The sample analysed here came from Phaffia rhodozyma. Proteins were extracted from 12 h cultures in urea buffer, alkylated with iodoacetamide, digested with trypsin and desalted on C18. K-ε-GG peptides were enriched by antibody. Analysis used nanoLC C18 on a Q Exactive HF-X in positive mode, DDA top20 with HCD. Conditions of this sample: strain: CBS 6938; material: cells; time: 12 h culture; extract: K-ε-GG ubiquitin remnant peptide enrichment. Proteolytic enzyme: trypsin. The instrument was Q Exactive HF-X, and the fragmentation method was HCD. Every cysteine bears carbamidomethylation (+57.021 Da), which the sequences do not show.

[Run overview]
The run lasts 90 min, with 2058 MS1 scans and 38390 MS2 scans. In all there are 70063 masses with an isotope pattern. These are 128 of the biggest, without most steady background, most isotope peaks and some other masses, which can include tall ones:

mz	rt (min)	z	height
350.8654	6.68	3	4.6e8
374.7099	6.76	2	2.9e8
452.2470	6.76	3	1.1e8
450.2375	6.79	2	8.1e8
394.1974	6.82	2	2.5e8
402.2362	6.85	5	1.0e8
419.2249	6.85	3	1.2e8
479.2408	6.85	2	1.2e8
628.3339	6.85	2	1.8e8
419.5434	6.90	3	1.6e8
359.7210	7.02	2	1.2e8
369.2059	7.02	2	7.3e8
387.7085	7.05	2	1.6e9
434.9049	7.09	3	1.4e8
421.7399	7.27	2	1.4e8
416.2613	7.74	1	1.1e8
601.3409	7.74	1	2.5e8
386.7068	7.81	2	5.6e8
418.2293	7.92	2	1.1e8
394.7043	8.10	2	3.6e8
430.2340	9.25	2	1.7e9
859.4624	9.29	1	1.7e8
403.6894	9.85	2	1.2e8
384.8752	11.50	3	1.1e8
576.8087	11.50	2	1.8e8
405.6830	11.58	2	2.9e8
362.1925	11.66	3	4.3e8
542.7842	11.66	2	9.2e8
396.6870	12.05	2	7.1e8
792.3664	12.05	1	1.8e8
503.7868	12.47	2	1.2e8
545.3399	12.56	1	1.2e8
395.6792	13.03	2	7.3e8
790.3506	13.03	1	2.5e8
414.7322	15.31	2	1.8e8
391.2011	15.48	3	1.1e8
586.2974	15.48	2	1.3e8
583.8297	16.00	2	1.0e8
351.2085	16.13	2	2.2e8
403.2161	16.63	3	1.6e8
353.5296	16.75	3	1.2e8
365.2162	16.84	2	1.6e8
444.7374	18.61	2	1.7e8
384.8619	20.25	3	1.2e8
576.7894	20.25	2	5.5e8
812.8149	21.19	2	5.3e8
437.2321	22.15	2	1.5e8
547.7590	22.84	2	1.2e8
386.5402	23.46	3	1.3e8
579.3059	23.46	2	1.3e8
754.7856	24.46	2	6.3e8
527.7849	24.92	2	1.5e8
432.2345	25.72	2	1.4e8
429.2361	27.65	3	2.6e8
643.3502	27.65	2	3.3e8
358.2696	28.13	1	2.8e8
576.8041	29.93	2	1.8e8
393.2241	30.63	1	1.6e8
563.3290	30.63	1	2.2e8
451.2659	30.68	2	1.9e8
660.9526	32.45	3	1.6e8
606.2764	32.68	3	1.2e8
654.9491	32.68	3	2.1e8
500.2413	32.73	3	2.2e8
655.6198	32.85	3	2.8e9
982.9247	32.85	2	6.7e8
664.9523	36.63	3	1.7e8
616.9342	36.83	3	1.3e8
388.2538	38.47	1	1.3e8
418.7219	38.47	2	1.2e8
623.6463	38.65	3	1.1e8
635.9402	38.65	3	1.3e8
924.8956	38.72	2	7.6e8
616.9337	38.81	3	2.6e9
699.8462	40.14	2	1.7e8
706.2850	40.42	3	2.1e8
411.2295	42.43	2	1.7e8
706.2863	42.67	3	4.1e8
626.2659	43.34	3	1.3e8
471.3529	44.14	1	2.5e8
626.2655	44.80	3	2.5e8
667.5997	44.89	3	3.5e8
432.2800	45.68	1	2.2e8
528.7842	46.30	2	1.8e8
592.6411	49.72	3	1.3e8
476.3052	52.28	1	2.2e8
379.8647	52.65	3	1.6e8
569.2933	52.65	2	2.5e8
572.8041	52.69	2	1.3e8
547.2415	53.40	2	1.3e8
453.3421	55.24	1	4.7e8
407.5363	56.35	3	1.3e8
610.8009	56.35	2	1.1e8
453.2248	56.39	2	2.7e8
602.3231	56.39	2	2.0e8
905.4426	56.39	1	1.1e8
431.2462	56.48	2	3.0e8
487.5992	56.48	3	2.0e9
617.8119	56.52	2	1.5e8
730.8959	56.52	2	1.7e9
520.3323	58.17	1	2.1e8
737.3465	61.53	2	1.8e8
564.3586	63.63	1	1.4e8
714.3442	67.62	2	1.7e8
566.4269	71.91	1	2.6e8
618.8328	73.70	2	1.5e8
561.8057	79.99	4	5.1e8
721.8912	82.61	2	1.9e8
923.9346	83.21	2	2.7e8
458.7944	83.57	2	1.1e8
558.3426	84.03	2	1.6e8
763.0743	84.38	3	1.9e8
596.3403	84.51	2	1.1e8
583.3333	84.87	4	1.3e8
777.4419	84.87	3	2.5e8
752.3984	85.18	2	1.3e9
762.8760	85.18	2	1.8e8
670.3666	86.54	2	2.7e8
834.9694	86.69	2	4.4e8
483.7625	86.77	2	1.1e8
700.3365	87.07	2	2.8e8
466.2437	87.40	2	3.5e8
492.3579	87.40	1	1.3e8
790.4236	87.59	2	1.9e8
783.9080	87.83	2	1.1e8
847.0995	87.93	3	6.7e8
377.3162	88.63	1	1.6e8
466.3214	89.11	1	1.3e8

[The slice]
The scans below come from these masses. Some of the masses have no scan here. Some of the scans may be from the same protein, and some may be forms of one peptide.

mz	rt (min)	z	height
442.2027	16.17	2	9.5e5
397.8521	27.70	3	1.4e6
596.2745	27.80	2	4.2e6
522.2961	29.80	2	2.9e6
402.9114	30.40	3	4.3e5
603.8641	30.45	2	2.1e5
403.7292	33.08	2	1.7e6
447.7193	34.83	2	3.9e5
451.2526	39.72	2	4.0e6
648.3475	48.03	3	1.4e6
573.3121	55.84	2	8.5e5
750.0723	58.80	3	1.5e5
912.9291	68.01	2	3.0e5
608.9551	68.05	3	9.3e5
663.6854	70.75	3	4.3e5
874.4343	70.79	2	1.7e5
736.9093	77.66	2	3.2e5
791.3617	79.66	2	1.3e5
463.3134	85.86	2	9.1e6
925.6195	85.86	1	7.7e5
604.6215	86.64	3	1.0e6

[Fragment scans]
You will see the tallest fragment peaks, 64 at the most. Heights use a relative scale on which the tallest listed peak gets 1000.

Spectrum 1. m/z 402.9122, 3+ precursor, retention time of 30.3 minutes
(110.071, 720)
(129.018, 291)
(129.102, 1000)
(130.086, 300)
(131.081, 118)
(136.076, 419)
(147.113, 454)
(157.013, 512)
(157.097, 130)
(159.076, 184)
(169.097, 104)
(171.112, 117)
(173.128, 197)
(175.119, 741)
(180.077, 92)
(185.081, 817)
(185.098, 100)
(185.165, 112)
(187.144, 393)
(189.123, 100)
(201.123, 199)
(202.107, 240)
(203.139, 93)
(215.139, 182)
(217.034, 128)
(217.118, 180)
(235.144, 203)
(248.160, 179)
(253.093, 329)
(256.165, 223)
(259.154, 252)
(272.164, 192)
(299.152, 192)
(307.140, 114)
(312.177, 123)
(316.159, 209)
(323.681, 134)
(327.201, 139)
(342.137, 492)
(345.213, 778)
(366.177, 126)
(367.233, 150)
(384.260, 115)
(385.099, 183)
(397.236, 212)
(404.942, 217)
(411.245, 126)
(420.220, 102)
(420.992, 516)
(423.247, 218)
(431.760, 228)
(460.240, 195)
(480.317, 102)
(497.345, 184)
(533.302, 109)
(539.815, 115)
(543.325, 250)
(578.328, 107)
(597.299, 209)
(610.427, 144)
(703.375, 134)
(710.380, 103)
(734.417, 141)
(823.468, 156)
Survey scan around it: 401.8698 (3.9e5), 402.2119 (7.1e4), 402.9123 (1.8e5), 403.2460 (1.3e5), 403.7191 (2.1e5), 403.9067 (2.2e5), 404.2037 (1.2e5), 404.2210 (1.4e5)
Proposed sequence: KGVVLLHDPTK - high, 99%
From: Translation initiation factor 3, subunit h (EIF-3h) (A0A0F7SQB4, Phaffia rhodozyma)
Annotation:
129.102  y(1)-H2O
345.213  y(3)
110.071  imm. H
147.113  y(1)
130.086  y(1)-NH3
431.760  b(8)^2+
256.165  int(GVV)
423.247  b(8)-NH3^2+
397.236  prec-NH3^3+
597.299  y(5)
460.240  y(4)
299.152  y(5)^2+
497.345  b(5)
248.160  y(2)
823.468  y(7)
367.233  b(4)-NH3
610.427  b(6)
327.201  y(3)-H2O
366.177  int(LHD)
539.815  y(10)^2+
384.260  b(4)
169.097  b(2)-NH3
710.380  y(6)
480.317  b(5)-NH3

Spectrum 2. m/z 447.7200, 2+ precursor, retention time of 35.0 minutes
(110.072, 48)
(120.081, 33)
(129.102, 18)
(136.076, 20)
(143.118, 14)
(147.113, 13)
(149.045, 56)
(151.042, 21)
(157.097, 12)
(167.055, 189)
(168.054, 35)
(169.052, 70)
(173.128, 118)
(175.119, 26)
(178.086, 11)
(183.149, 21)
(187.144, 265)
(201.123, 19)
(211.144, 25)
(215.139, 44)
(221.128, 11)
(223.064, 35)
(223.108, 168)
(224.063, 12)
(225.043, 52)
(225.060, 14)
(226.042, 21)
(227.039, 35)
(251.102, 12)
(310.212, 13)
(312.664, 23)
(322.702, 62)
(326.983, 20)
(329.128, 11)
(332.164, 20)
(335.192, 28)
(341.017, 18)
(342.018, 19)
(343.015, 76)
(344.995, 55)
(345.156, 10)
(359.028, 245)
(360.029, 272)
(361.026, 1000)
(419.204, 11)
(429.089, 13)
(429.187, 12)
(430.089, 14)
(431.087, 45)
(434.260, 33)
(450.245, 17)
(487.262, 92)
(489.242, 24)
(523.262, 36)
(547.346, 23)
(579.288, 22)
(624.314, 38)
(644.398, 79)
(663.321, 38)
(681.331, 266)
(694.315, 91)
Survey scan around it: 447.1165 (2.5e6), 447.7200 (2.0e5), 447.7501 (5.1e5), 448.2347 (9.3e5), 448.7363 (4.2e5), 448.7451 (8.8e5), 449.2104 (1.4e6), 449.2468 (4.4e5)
Proposed sequence: SLDEFQR - fairly high, 90%
From: Translation initiation factor 3, subunit h (EIF-3h) (A0A0F7SQB4, Phaffia rhodozyma)
Annotation:
173.128  a(2)
694.315  y(5)
120.081  imm. F
175.119  y(1)
579.288  y(4)
201.123  b(2)
450.245  y(3)
Likely also present: SYPLVSTK, 2+, precursor 447.75. Ions: y(1) 147.113, b(2) 251.102, y(3) 335.192, y(4) 434.260, y(5) 547.346, y(6) 644.398

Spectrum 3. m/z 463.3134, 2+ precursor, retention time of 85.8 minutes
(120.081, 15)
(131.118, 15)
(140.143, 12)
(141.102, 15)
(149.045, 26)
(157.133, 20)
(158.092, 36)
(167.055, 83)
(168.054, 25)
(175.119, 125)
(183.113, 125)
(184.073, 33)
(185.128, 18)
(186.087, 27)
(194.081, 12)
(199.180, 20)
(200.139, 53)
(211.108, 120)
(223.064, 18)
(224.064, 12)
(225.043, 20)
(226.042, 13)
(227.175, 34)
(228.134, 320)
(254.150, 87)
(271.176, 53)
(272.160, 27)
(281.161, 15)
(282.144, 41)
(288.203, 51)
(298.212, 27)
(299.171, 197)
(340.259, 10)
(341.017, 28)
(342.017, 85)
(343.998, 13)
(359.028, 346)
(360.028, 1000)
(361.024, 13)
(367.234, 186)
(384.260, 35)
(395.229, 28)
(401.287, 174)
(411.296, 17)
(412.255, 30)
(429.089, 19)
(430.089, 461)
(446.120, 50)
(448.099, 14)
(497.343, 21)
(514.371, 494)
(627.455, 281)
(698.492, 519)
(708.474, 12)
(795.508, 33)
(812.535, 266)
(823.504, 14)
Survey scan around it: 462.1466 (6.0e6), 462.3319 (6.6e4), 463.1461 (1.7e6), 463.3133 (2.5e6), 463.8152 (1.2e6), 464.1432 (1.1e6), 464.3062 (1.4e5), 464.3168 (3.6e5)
Proposed sequence: LNALLLLR - high, 99%
From: Translation initiation factor 3, subunit h (EIF-3h) (A0A0F7SQB4, Phaffia rhodozyma)
Annotation:
698.492  y(6)
514.371  y(4)
228.134  b(2)
627.455  y(5)
812.535  y(7)
299.171  b(3)
401.287  y(3)
175.119  y(1)
211.108  b(2)-NH3
271.176  a(3)
200.139  a(2)
288.203  y(2)
282.144  b(3)-NH3
158.092  y(1)-NH3
384.260  y(3)-NH3
227.175  int(LL)
795.508  y(7)-NH3
412.255  b(4)
395.229  b(4)-NH3
298.212  int(ALL)
186.087  int(NA)
497.343  y(4)-NH3
157.133  int(AL-CO)
199.180  int(LL-CO)
185.128  int(AL)
411.296  int(ALLL)
281.161  b(3)-H2O
340.259  int(LLL)

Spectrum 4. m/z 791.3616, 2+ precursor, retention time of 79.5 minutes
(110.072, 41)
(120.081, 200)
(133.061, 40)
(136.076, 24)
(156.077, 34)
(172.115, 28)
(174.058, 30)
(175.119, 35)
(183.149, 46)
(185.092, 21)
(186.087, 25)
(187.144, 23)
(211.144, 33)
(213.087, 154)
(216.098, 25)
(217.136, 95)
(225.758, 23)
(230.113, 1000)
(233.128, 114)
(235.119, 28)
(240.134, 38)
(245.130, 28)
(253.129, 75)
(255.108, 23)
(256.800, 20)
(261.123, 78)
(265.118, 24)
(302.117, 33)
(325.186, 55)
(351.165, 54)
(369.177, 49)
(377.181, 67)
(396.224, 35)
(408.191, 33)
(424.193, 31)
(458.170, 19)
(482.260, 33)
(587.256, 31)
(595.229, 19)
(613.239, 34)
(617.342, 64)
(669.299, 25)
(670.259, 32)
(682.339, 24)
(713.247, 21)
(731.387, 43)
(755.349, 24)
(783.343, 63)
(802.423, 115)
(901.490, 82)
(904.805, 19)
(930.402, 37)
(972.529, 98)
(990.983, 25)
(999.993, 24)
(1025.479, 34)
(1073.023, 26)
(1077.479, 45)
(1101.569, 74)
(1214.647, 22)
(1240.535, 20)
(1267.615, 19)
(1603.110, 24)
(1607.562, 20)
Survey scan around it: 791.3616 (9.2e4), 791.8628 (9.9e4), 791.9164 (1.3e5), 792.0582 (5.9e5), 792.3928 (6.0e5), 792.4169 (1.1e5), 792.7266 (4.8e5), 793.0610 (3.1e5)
Proposed sequence: MLPYFTNQYGNPH - high, 98%
From: cysteine desulfurase (A0A0F7SNJ2, Phaffia rhodozyma)
Annotation:
120.081  imm. F
217.136  a(2)
253.129  y(2)
1077.479  y(9)
110.072  imm. H
930.402  y(8)
156.077  y(1)
424.193  y(4)
587.256  y(5)
235.119  y(2)-H2O
245.130  b(2)
669.299  y(11)^2+
136.076  imm. Y
1240.535  y(10)

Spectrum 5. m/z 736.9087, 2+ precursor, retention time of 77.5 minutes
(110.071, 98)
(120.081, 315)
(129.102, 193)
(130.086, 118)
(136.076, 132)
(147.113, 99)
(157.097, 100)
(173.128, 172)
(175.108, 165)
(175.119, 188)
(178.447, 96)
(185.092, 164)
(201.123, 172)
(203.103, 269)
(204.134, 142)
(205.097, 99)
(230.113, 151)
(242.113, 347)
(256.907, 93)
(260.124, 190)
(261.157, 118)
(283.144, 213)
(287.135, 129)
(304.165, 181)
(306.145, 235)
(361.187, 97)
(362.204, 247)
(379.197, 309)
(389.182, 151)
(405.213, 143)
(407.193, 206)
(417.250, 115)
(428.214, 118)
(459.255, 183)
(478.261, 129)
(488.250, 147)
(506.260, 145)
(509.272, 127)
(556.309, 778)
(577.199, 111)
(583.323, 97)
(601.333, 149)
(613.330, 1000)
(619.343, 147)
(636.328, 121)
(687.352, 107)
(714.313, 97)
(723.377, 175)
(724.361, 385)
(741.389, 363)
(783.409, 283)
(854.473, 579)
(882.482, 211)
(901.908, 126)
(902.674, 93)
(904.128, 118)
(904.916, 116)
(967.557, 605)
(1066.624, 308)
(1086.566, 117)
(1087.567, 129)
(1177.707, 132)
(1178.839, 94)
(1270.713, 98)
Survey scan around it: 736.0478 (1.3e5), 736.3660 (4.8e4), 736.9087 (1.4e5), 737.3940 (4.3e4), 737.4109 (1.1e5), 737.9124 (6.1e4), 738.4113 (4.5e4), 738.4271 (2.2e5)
Proposed sequence: TTGFVLIQGPPGTGK - high, 99%
From: Helicase sen1 (A0A0F7SHP3, Phaffia rhodozyma)
Annotation:
613.330  y(7)
556.309  y(6)
967.557  y(10)
854.473  y(9)
724.361  y(8)-NH3
741.389  y(8)
242.113  b(3)-H2O
120.081  imm. F
379.197  a(4)
1066.624  y(11)
203.103  b(2)
362.204  y(4)
306.145  int(TGF)
407.193  b(4)
129.102  y(1)-H2O
260.124  b(3)
459.255  y(5)
304.165  int(GFV)
723.377  y(8)-H2O
175.108  a(2)
185.092  b(2)-H2O
389.182  b(4)-H2O
601.333  b(6)-H2O
619.343  b(6)
488.250  b(5)-H2O
506.260  b(5)
405.213  int(TGFV)
204.134  y(2)
130.086  y(1)-NH3
417.250  int(GFVL)
147.113  y(1)
205.097  int(GF)
1270.713  y(13)

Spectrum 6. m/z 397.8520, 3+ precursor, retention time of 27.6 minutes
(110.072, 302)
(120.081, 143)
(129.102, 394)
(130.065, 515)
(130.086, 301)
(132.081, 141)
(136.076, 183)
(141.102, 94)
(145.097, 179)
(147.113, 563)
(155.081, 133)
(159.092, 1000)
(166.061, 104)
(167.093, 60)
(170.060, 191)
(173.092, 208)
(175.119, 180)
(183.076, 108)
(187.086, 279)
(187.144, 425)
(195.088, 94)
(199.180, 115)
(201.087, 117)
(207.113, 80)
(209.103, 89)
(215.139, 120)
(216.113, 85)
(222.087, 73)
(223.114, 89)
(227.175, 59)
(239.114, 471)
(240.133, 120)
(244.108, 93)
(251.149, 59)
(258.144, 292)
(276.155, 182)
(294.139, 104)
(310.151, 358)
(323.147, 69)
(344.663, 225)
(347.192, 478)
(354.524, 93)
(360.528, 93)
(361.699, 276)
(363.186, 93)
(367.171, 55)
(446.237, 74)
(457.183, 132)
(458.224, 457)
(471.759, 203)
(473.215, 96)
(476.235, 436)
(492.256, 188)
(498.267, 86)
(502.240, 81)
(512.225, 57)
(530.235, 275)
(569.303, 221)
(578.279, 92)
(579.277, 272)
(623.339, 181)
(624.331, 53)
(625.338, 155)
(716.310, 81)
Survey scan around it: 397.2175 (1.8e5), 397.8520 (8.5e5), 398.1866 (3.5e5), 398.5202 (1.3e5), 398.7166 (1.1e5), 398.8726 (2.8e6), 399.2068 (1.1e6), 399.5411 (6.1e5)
Proposed sequence: THAYGWEAEK - high, 99%
From: cysteine desulfurase (A0A0F7SNJ2, Phaffia rhodozyma)
Annotation:
159.092  imm. W
147.113  y(1)
347.192  y(3)
239.114  b(2)
458.224  y(4)-H2O
476.235  y(4)
129.102  y(1)-H2O
310.151  b(3)
110.072  imm. H
130.086  y(1)-NH3
258.144  y(2)-H2O
530.235  b(5)
173.092  int(EA-CO)
136.076  imm. Y
276.155  y(2)
201.087  int(EA)
183.076  int(EA-H2O)
473.215  b(4)
244.108  int(GW)
209.103  int(HA)
216.113  int(GW-CO)
502.240  a(5)
716.310  b(6)
323.147  y(5)-NH3^2+
512.225  b(5)-H2O

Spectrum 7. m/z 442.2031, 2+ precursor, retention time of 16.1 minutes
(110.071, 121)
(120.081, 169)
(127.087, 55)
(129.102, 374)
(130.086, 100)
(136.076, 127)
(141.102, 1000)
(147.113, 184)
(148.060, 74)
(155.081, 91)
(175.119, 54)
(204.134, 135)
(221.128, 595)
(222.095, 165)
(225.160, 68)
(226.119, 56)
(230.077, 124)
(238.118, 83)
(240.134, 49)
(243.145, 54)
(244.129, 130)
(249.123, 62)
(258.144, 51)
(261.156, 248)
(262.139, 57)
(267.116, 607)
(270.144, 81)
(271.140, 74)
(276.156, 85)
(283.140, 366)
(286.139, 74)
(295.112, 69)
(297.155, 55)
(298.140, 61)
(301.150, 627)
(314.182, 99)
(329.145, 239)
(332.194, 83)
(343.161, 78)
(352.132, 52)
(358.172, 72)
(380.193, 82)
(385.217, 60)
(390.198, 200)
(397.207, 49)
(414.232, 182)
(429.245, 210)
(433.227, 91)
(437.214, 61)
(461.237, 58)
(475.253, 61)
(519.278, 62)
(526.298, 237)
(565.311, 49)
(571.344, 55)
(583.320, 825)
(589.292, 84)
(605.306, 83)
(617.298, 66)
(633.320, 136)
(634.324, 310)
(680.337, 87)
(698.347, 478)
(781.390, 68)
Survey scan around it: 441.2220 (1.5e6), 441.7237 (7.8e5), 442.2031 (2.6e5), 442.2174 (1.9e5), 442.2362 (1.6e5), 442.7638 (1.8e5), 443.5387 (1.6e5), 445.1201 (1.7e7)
Proposed sequence: MYGAAK(gg)E - fairly high, 90%
From: Translation initiation factor 3, subunit h (EIF-3h) (A0A0F7SQB4, Phaffia rhodozyma)
Annotation:
267.116  a(2)
390.198  y(2)
136.076  imm. Y
589.292  y(5)
148.060  y(1)
295.112  b(2)
461.237  y(3)
352.132  b(3)

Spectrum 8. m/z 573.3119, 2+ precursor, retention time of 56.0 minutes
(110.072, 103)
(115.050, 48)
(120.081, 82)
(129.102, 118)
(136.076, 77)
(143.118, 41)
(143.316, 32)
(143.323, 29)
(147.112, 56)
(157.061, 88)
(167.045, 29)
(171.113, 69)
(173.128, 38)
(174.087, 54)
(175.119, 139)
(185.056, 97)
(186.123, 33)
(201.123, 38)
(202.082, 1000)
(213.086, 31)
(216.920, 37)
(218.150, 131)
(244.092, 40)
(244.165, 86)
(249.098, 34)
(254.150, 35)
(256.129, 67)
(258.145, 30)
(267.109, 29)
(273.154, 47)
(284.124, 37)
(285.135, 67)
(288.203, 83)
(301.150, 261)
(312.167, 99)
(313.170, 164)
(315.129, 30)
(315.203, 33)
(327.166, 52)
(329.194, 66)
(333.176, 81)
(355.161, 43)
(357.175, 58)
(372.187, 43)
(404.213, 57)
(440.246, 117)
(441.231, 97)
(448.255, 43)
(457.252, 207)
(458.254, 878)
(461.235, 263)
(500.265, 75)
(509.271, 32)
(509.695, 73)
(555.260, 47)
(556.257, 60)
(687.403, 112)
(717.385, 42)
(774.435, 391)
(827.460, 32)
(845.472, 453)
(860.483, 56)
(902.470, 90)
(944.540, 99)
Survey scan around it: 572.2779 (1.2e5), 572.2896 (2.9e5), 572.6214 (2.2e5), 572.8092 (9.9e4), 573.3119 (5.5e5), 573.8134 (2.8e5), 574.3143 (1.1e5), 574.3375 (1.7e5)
Proposed sequence: SNVASIIGADAK - high, 99%
From: cysteine desulfurase (A0A0F7SNJ2, Phaffia rhodozyma)
Annotation:
202.082  b(2)
845.472  y(9)
774.435  y(8)
461.235  y(5)
301.150  b(3)
218.150  y(2)
129.102  y(1)-H2O
687.403  y(7)
944.540  y(10)
185.056  b(2)-NH3
333.176  y(3)
171.113  int(VA)
357.175  int(IGAD)
404.213  y(4)
147.112  y(1)
174.087  a(2)
273.154  a(3)
372.187  b(4)
355.161  b(4)-NH3
143.118  int(VA-CO)
244.092  int(GAD)
201.123  y(2)-NH3
284.124  b(3)-NH3
827.460  y(9)-H2O
315.129  int(GADA)
258.145  int(VAS)

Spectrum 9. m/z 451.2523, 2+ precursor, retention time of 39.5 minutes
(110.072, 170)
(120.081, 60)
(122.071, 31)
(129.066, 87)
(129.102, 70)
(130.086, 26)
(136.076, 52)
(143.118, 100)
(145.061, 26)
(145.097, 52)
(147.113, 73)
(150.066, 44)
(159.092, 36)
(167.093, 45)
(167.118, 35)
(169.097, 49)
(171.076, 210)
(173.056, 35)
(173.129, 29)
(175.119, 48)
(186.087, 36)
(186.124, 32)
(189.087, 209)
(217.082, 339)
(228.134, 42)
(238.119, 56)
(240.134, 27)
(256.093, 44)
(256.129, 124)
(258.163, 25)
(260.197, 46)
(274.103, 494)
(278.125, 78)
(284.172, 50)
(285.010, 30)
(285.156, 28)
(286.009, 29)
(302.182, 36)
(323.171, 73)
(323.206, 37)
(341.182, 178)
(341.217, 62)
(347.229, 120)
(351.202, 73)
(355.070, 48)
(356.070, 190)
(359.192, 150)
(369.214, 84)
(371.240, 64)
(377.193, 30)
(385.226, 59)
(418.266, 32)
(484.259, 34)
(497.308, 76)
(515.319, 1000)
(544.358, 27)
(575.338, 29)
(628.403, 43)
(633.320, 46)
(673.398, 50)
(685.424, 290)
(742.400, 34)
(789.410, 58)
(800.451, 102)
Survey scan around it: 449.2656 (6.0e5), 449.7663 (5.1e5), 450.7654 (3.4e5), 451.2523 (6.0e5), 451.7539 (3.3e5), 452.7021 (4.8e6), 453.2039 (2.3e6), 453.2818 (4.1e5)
Proposed sequence: TDGIPASLK - high, 99%
From: Translation initiation factor 3, subunit h (EIF-3h) (A0A0F7SQB4, Phaffia rhodozyma)
Annotation:
515.319  y(5)
274.103  b(3)
217.082  b(2)
685.424  y(7)
189.087  a(2)
256.129  int(PAS)
347.229  y(3)
800.451  y(8)
369.214  int(IPAS)
497.308  y(5)-H2O
147.113  y(1)
129.102  y(1)-H2O
238.119  int(PAS-H2O)
169.097  int(PA)
260.197  y(2)
256.093  b(3)-H2O
628.403  y(6)
173.056  int(DG)
418.266  y(4)
130.086  y(1)-NH3
145.061  int(DG-CO)
258.163  y(5)^2+

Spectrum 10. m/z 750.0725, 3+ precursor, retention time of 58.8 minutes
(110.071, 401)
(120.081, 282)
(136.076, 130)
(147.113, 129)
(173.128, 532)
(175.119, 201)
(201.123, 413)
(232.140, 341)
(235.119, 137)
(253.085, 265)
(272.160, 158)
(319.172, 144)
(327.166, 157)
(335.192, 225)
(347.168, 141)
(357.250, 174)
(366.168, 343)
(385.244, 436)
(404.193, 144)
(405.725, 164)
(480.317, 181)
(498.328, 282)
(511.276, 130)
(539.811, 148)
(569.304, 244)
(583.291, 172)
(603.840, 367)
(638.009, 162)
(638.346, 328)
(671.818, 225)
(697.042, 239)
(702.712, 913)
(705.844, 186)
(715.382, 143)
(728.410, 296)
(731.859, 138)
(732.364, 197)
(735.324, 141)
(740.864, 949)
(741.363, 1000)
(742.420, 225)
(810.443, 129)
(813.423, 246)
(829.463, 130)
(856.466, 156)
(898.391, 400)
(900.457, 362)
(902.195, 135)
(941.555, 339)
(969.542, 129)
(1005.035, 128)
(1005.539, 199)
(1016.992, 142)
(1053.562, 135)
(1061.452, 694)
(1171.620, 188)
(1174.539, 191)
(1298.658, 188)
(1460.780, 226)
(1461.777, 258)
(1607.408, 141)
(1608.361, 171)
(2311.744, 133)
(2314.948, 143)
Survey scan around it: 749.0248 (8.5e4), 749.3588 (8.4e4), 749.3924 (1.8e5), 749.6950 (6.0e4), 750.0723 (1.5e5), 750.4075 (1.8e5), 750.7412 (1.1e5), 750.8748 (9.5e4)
Proposed sequence: AAPPHQAALLLHQSPFPHSTK - fairly high, 90%
From: FOG: RRM domain (A0A0F7SHG7, Phaffia rhodozyma)
Annotation:
702.712  y(19)^3+
110.071  imm. H
900.457  y(8)
120.081  imm. F
813.423  y(7)
569.304  y(5)
335.192  y(3)
1005.539  y(18)^2+ isotope
583.291  y(10)^2+
1053.562  y(19)^2+
147.113  y(1)
1005.035  y(18)^2+
Likely also present: TGPALYYVDSDGSR, 2+, precursor 750.85. Ions: y(1) 175.119, y(3) 319.172, b(4) 327.166, y(7) 735.324, y(8) 898.391, y(9) 1061.452, y(10) 1174.539

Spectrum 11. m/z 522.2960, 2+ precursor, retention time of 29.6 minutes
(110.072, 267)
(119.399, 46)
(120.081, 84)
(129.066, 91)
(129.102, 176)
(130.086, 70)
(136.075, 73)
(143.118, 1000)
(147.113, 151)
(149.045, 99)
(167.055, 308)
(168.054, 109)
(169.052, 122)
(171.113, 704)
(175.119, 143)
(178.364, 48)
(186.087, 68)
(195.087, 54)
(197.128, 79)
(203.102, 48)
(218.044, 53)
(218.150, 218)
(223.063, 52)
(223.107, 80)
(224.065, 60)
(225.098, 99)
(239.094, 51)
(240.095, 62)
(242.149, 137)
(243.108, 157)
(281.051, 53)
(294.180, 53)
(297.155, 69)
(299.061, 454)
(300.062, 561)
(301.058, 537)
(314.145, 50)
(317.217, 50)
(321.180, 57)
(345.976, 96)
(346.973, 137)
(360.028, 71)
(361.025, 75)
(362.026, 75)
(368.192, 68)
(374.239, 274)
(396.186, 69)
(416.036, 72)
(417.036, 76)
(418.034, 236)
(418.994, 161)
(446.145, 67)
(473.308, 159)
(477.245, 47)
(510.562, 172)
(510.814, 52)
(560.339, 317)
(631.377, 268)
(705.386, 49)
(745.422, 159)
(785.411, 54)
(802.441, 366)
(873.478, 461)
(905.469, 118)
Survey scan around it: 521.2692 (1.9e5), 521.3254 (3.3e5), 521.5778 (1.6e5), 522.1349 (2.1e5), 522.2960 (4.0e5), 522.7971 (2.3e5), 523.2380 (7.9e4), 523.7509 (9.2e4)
Proposed sequence: GLAGNASVGVAK - high, 99%
From: Translation initiation factor 3, subunit h (EIF-3h) (A0A0F7SQB4, Phaffia rhodozyma)
Annotation:
143.118  a(2)
171.113  b(2)
873.478  y(10)
802.441  y(9)
560.339  y(6)
374.239  y(4)
631.377  y(7)
218.150  y(2)
129.102  y(1)-H2O
745.422  y(8)
473.308  y(5)
243.108  int(AGN)
147.113  y(1)
242.149  b(3)
129.066  int(AG)
130.086  y(1)-NH3
396.186  b(5)-NH3
186.087  int(NA)
785.411  y(9)-NH3
317.217  y(3)
314.145  int(AGNA)

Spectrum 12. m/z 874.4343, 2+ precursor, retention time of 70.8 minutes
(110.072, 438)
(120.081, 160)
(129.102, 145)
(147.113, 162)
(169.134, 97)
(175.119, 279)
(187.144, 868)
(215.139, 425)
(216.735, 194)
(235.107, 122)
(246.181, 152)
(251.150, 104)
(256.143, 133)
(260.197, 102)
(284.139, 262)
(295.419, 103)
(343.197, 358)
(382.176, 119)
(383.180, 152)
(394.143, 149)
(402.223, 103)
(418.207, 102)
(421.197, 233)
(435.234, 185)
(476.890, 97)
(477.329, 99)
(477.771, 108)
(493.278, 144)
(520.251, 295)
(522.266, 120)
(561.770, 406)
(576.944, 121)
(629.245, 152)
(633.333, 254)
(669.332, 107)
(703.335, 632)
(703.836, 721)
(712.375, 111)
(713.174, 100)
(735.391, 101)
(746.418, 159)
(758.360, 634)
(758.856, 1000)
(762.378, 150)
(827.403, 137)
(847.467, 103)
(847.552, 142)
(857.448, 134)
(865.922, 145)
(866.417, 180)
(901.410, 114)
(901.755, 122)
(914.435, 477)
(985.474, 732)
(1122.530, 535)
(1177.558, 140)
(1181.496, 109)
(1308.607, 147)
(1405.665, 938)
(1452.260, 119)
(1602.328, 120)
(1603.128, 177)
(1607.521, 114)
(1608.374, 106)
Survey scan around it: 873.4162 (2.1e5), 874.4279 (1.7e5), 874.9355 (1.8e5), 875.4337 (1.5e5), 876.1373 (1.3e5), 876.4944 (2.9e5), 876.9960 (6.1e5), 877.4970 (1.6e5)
Proposed sequence: TIQPWHASSAFSPYR - high, 99%
From: Helicase sen1 (A0A0F7SHP3, Phaffia rhodozyma)
Annotation:
758.856  y(13)-NH3^2+
1405.665  y(12)
187.144  a(2)
985.474  y(9)
703.836  y(12)^2+ isotope
758.360  y(13)-H2O^2+
703.335  y(12)^2+
1122.530  y(10)
914.435  y(8)
110.072  imm. H
215.139  b(2)
561.770  y(10)^2+
343.197  b(3)
175.119  y(1)
284.139  int(PW)
421.197  int(PWH)
435.234  y(3)
866.417  prec-NH3^2+ isotope
120.081  imm. F
1308.607  y(11)
865.922  prec-NH3^2+
827.403  y(7)
256.143  int(PW-CO)
235.107  int(FS)
522.266  y(4)
669.332  y(5)
418.207  y(3)-NH3

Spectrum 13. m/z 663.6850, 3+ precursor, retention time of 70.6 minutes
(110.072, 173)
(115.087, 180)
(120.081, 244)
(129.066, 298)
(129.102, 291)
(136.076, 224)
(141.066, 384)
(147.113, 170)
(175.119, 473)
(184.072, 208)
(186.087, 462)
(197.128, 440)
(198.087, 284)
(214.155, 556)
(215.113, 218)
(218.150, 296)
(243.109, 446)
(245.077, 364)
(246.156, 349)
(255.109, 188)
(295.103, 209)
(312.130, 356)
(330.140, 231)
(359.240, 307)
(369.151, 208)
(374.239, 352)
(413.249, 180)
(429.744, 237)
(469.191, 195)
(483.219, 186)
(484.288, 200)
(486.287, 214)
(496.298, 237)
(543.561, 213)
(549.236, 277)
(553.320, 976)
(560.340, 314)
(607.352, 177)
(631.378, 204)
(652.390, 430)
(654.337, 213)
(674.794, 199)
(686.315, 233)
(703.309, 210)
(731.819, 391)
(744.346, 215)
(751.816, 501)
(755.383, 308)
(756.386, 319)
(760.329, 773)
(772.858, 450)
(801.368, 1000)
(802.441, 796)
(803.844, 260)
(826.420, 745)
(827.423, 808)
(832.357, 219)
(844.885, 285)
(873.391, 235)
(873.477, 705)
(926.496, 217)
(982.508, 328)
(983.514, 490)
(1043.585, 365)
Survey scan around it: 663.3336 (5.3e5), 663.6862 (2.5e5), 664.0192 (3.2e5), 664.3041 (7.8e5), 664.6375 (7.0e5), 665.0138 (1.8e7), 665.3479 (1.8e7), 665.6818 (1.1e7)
Against scan 11, the neutral mass is about 945.46 Da heavier. Shared peaks include scan 11's y(1), y(2), y(4), y(6), y(7), y(9) and y(10).
Proposed sequence: QIDEFAK(gg)GLAGNASVGVAK - fairly high, 90%
From: Translation initiation factor 3, subunit h (EIF-3h) (A0A0F7SQB4, Phaffia rhodozyma)
Annotation:
802.441  y(9)
873.477  y(10)
214.155  a(2)
1043.585  y(12)
374.239  y(4)
560.340  y(6)
218.150  y(2)
129.102  y(1)-H2O
120.081  imm. F
686.315  b(6)-H2O
631.378  y(7)
469.191  b(4)-NH3
147.113  y(1)
Likely also present: AGNTGVATAFFNR, 2+, precursor 663.33. Ions: b(2) 129.066, y(1) 175.119, b(3) 243.109, y(5) 654.337, y(6) 755.383, y(7) 826.420, y(9) 982.508

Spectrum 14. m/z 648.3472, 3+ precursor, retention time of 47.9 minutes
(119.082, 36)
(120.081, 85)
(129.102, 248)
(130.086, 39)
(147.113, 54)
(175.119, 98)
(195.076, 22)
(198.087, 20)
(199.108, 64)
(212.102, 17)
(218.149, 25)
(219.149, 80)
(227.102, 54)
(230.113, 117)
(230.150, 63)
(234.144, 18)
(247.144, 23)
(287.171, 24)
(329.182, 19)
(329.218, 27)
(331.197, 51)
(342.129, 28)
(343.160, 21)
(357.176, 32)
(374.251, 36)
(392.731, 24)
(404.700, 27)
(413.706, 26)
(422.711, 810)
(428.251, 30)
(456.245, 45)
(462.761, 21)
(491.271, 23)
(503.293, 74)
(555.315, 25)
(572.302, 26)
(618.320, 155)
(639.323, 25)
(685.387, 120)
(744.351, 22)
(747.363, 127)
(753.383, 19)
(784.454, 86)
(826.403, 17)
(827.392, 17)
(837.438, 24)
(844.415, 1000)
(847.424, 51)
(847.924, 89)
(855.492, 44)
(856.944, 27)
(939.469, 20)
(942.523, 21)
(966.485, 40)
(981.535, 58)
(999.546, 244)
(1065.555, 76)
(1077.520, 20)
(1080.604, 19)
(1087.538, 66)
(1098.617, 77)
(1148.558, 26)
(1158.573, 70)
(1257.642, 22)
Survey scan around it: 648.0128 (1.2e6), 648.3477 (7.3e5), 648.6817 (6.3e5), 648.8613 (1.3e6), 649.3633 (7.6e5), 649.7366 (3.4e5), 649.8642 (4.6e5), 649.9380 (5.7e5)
Proposed sequence: TKVDQLVASGVPEDEAKR picked at isotope +1 - high, 99%
From: Translation initiation factor 3, subunit h (EIF-3h) (A0A0F7SQB4, Phaffia rhodozyma)
Annotation:
844.415  y(7)
422.711  y(7)^2+
999.546  b(10)
618.320  y(5)
747.363  y(6)
685.387  b(6)
175.119  y(1)
784.454  b(7)
1098.617  b(11)
503.293  y(4)
1158.573  y(11)
1087.538  y(10)
199.108  int(PE-CO)
230.150  b(2)
981.535  b(10)-H2O
227.102  int(PE)
456.245  int(VDQL)
855.492  b(8)
374.251  y(3)
357.176  int(DQL)
428.251  b(8)^2+
342.129  int(PED)
856.944  y(16)^2+
329.218  b(3)
413.706  y(7)-H2O^2+
572.302  b(5)
392.731  b(7)^2+
491.271  b(10)-H2O^2+
1257.642  y(12)
942.523  b(9)
343.160  int(VDQ)
462.761  b(9)-H2O^2+
1080.604  b(11)-H2O
329.182  int(EAK)
826.403  y(7)-H2O
827.392  y(7)-NH3

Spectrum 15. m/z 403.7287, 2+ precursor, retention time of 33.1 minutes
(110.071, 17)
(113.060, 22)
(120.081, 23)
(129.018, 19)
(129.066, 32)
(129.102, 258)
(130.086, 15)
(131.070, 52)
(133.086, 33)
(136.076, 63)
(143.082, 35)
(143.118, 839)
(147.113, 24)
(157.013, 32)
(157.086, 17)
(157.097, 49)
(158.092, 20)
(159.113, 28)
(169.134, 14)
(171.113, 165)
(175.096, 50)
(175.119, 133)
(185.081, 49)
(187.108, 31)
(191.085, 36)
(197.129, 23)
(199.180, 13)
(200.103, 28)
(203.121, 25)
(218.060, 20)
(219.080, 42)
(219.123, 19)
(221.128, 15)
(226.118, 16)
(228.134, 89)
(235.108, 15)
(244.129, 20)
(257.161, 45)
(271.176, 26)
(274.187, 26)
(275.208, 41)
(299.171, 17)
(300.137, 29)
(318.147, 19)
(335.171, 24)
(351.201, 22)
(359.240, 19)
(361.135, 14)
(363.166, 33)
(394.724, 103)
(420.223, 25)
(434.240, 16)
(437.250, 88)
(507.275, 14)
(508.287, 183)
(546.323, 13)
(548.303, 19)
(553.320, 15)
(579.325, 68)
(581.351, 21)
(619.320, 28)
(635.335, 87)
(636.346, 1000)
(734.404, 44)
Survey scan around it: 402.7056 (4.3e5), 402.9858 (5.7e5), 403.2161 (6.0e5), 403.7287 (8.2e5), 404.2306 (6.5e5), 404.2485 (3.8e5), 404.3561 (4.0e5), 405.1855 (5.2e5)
Proposed sequence: GIGAAYVR - high, 99%
From: cysteine desulfurase (A0A0F7SNJ2, Phaffia rhodozyma)
Annotation:
636.346  y(6)
143.118  a(2)
508.287  y(4)
171.113  b(2)
175.119  y(1)
394.724  prec-H2O^2+
228.134  b(3)
437.250  y(3)
579.325  y(5)
136.076  imm. Y
257.161  y(2)-NH3
143.082  int(AA)
363.166  int(GAAY)
129.066  int(GA)
200.103  int(GAA)
619.320  y(6)-NH3
274.187  y(2)
271.176  a(4)
420.223  y(3)-NH3
158.092  y(1)-NH3
299.171  b(4)
235.108  int(AY)

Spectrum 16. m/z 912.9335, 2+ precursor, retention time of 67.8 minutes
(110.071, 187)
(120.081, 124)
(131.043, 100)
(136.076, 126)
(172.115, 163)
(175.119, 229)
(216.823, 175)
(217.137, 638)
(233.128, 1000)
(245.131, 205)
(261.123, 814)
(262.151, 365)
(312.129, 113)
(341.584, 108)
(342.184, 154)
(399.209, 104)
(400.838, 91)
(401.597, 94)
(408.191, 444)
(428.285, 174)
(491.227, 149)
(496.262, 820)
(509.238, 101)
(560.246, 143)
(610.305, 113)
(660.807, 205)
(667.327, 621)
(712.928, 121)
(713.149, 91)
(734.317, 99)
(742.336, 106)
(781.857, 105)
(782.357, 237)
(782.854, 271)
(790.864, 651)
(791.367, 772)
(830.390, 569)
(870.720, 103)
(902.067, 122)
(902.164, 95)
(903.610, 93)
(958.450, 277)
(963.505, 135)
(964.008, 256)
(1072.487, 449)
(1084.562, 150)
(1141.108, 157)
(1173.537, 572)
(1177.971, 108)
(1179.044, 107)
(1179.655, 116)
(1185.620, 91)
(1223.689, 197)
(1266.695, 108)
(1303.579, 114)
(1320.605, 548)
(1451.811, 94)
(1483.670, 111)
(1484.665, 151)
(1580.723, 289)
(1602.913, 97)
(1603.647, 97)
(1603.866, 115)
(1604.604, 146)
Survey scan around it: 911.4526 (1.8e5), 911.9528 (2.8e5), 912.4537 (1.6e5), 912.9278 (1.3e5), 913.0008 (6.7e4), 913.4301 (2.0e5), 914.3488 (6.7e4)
Against scan 4, this peptide measures about 243.14 Da heavier. Recurring here: scan 4's b(2). Shifted by that mass: scan 4's y(2) to 496.262 (y(4) here), y(4) to 667.327 (y(6) here), y(5) to 830.390 (y(7) here), y(8) to 1173.537 (y(10) here), y(9) to 1320.605 (y(11) here).
Proposed sequence: MLPYFTNQYGNPHSR - fairly high, 90%
From: cysteine desulfurase (A0A0F7SNJ2, Phaffia rhodozyma)
Annotation:
233.128  int(PY-CO)
496.262  y(4)
261.123  int(PY)
791.367  y(13)^2+ isotope
790.864  y(13)^2+
217.137  a(2)
667.327  y(6)
1173.537  y(10)
830.390  y(7)
1320.605  y(11)
1072.487  y(9)
408.191  int(PYF)
262.151  y(2)
1580.723  y(13)
958.450  y(8)
782.854  b(13)^2+ isotope
782.357  b(13)^2+
175.119  y(1)
245.131  b(2)
660.807  y(11)^2+
110.071  imm. H
342.184  b(3)
1484.665  y(12) isotope
491.227  int(FTNQ)
136.076  imm. Y
120.081  imm. F
1303.579  y(11)-NH3
610.305  y(5)
1483.670  y(12)
742.336  y(12)^2+
781.857  y(13)-H2O^2+
399.209  y(3)
509.238  int(PYFT)

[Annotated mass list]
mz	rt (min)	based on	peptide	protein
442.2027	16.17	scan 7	MYGAAK(gg)E	Translation initiation factor 3, subunit h (EIF-3h) (A0A0F7SQB4)
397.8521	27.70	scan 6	THAYGWEAEK	cysteine desulfurase (A0A0F7SNJ2)
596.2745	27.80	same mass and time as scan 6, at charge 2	THAYGWEAEK	cysteine desulfurase (A0A0F7SNJ2)
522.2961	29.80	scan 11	GLAGNASVGVAK	Translation initiation factor 3, subunit h (EIF-3h) (A0A0F7SQB4)
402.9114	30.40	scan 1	KGVVLLHDPTK	Translation initiation factor 3, subunit h (EIF-3h) (A0A0F7SQB4)
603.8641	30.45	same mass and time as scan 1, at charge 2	KGVVLLHDPTK	Translation initiation factor 3, subunit h (EIF-3h) (A0A0F7SQB4)
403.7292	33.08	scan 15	GIGAAYVR	cysteine desulfurase (A0A0F7SNJ2)
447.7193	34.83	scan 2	SLDEFQR	Translation initiation factor 3, subunit h (EIF-3h) (A0A0F7SQB4)
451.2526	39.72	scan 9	TDGIPASLK	Translation initiation factor 3, subunit h (EIF-3h) (A0A0F7SQB4)
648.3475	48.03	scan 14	TKVDQLVASGVPEDEAKR picked at isotope +1	Translation initiation factor 3, subunit h (EIF-3h) (A0A0F7SQB4)
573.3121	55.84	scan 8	SNVASIIGADAK	cysteine desulfurase (A0A0F7SNJ2)
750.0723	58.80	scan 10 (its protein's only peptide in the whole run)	AAPPHQAALLLHQSPFPHSTK	FOG: RRM domain (A0A0F7SHG7) (rests on one peptide)
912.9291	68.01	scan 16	MLPYFTNQYGNPHSR	cysteine desulfurase (A0A0F7SNJ2)
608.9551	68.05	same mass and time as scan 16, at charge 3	MLPYFTNQYGNPHSR	cysteine desulfurase (A0A0F7SNJ2)
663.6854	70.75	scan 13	QIDEFAK(gg)GLAGNASVGVAK	Translation initiation factor 3, subunit h (EIF-3h) (A0A0F7SQB4)
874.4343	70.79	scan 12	TIQPWHASSAFSPYR	Helicase sen1 (A0A0F7SHP3)
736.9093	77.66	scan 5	TTGFVLIQGPPGTGK	Helicase sen1 (A0A0F7SHP3)
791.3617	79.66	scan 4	MLPYFTNQYGNPH	cysteine desulfurase (A0A0F7SNJ2)
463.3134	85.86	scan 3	LNALLLLR	Translation initiation factor 3, subunit h (EIF-3h) (A0A0F7SQB4)
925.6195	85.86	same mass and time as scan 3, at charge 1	LNALLLLR	Translation initiation factor 3, subunit h (EIF-3h) (A0A0F7SQB4)
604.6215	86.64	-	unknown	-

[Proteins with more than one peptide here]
- Scans 1, 2, 3, 7, 9, 11, 13 and 14: 8 peptides of Translation initiation factor 3, subunit h (EIF-3h) (A0A0F7SQB4, Phaffia rhodozyma). These scans cover residues 41-49, 180-190, 298-304, 321-338 and 349-382 of its 382 residues.
- Scans 4, 6, 8, 15 and 16: 5 peptides of cysteine desulfurase (A0A0F7SNJ2, Phaffia rhodozyma). These scans cover residues 92-116, 123-134 and 280-287 of its 476 residues.
- Scans 5 and 12: 2 peptides of Helicase sen1 (A0A0F7SHP3, Phaffia rhodozyma). These scans cover residues 1531-1545 and 1858-1872 of its 2297 residues.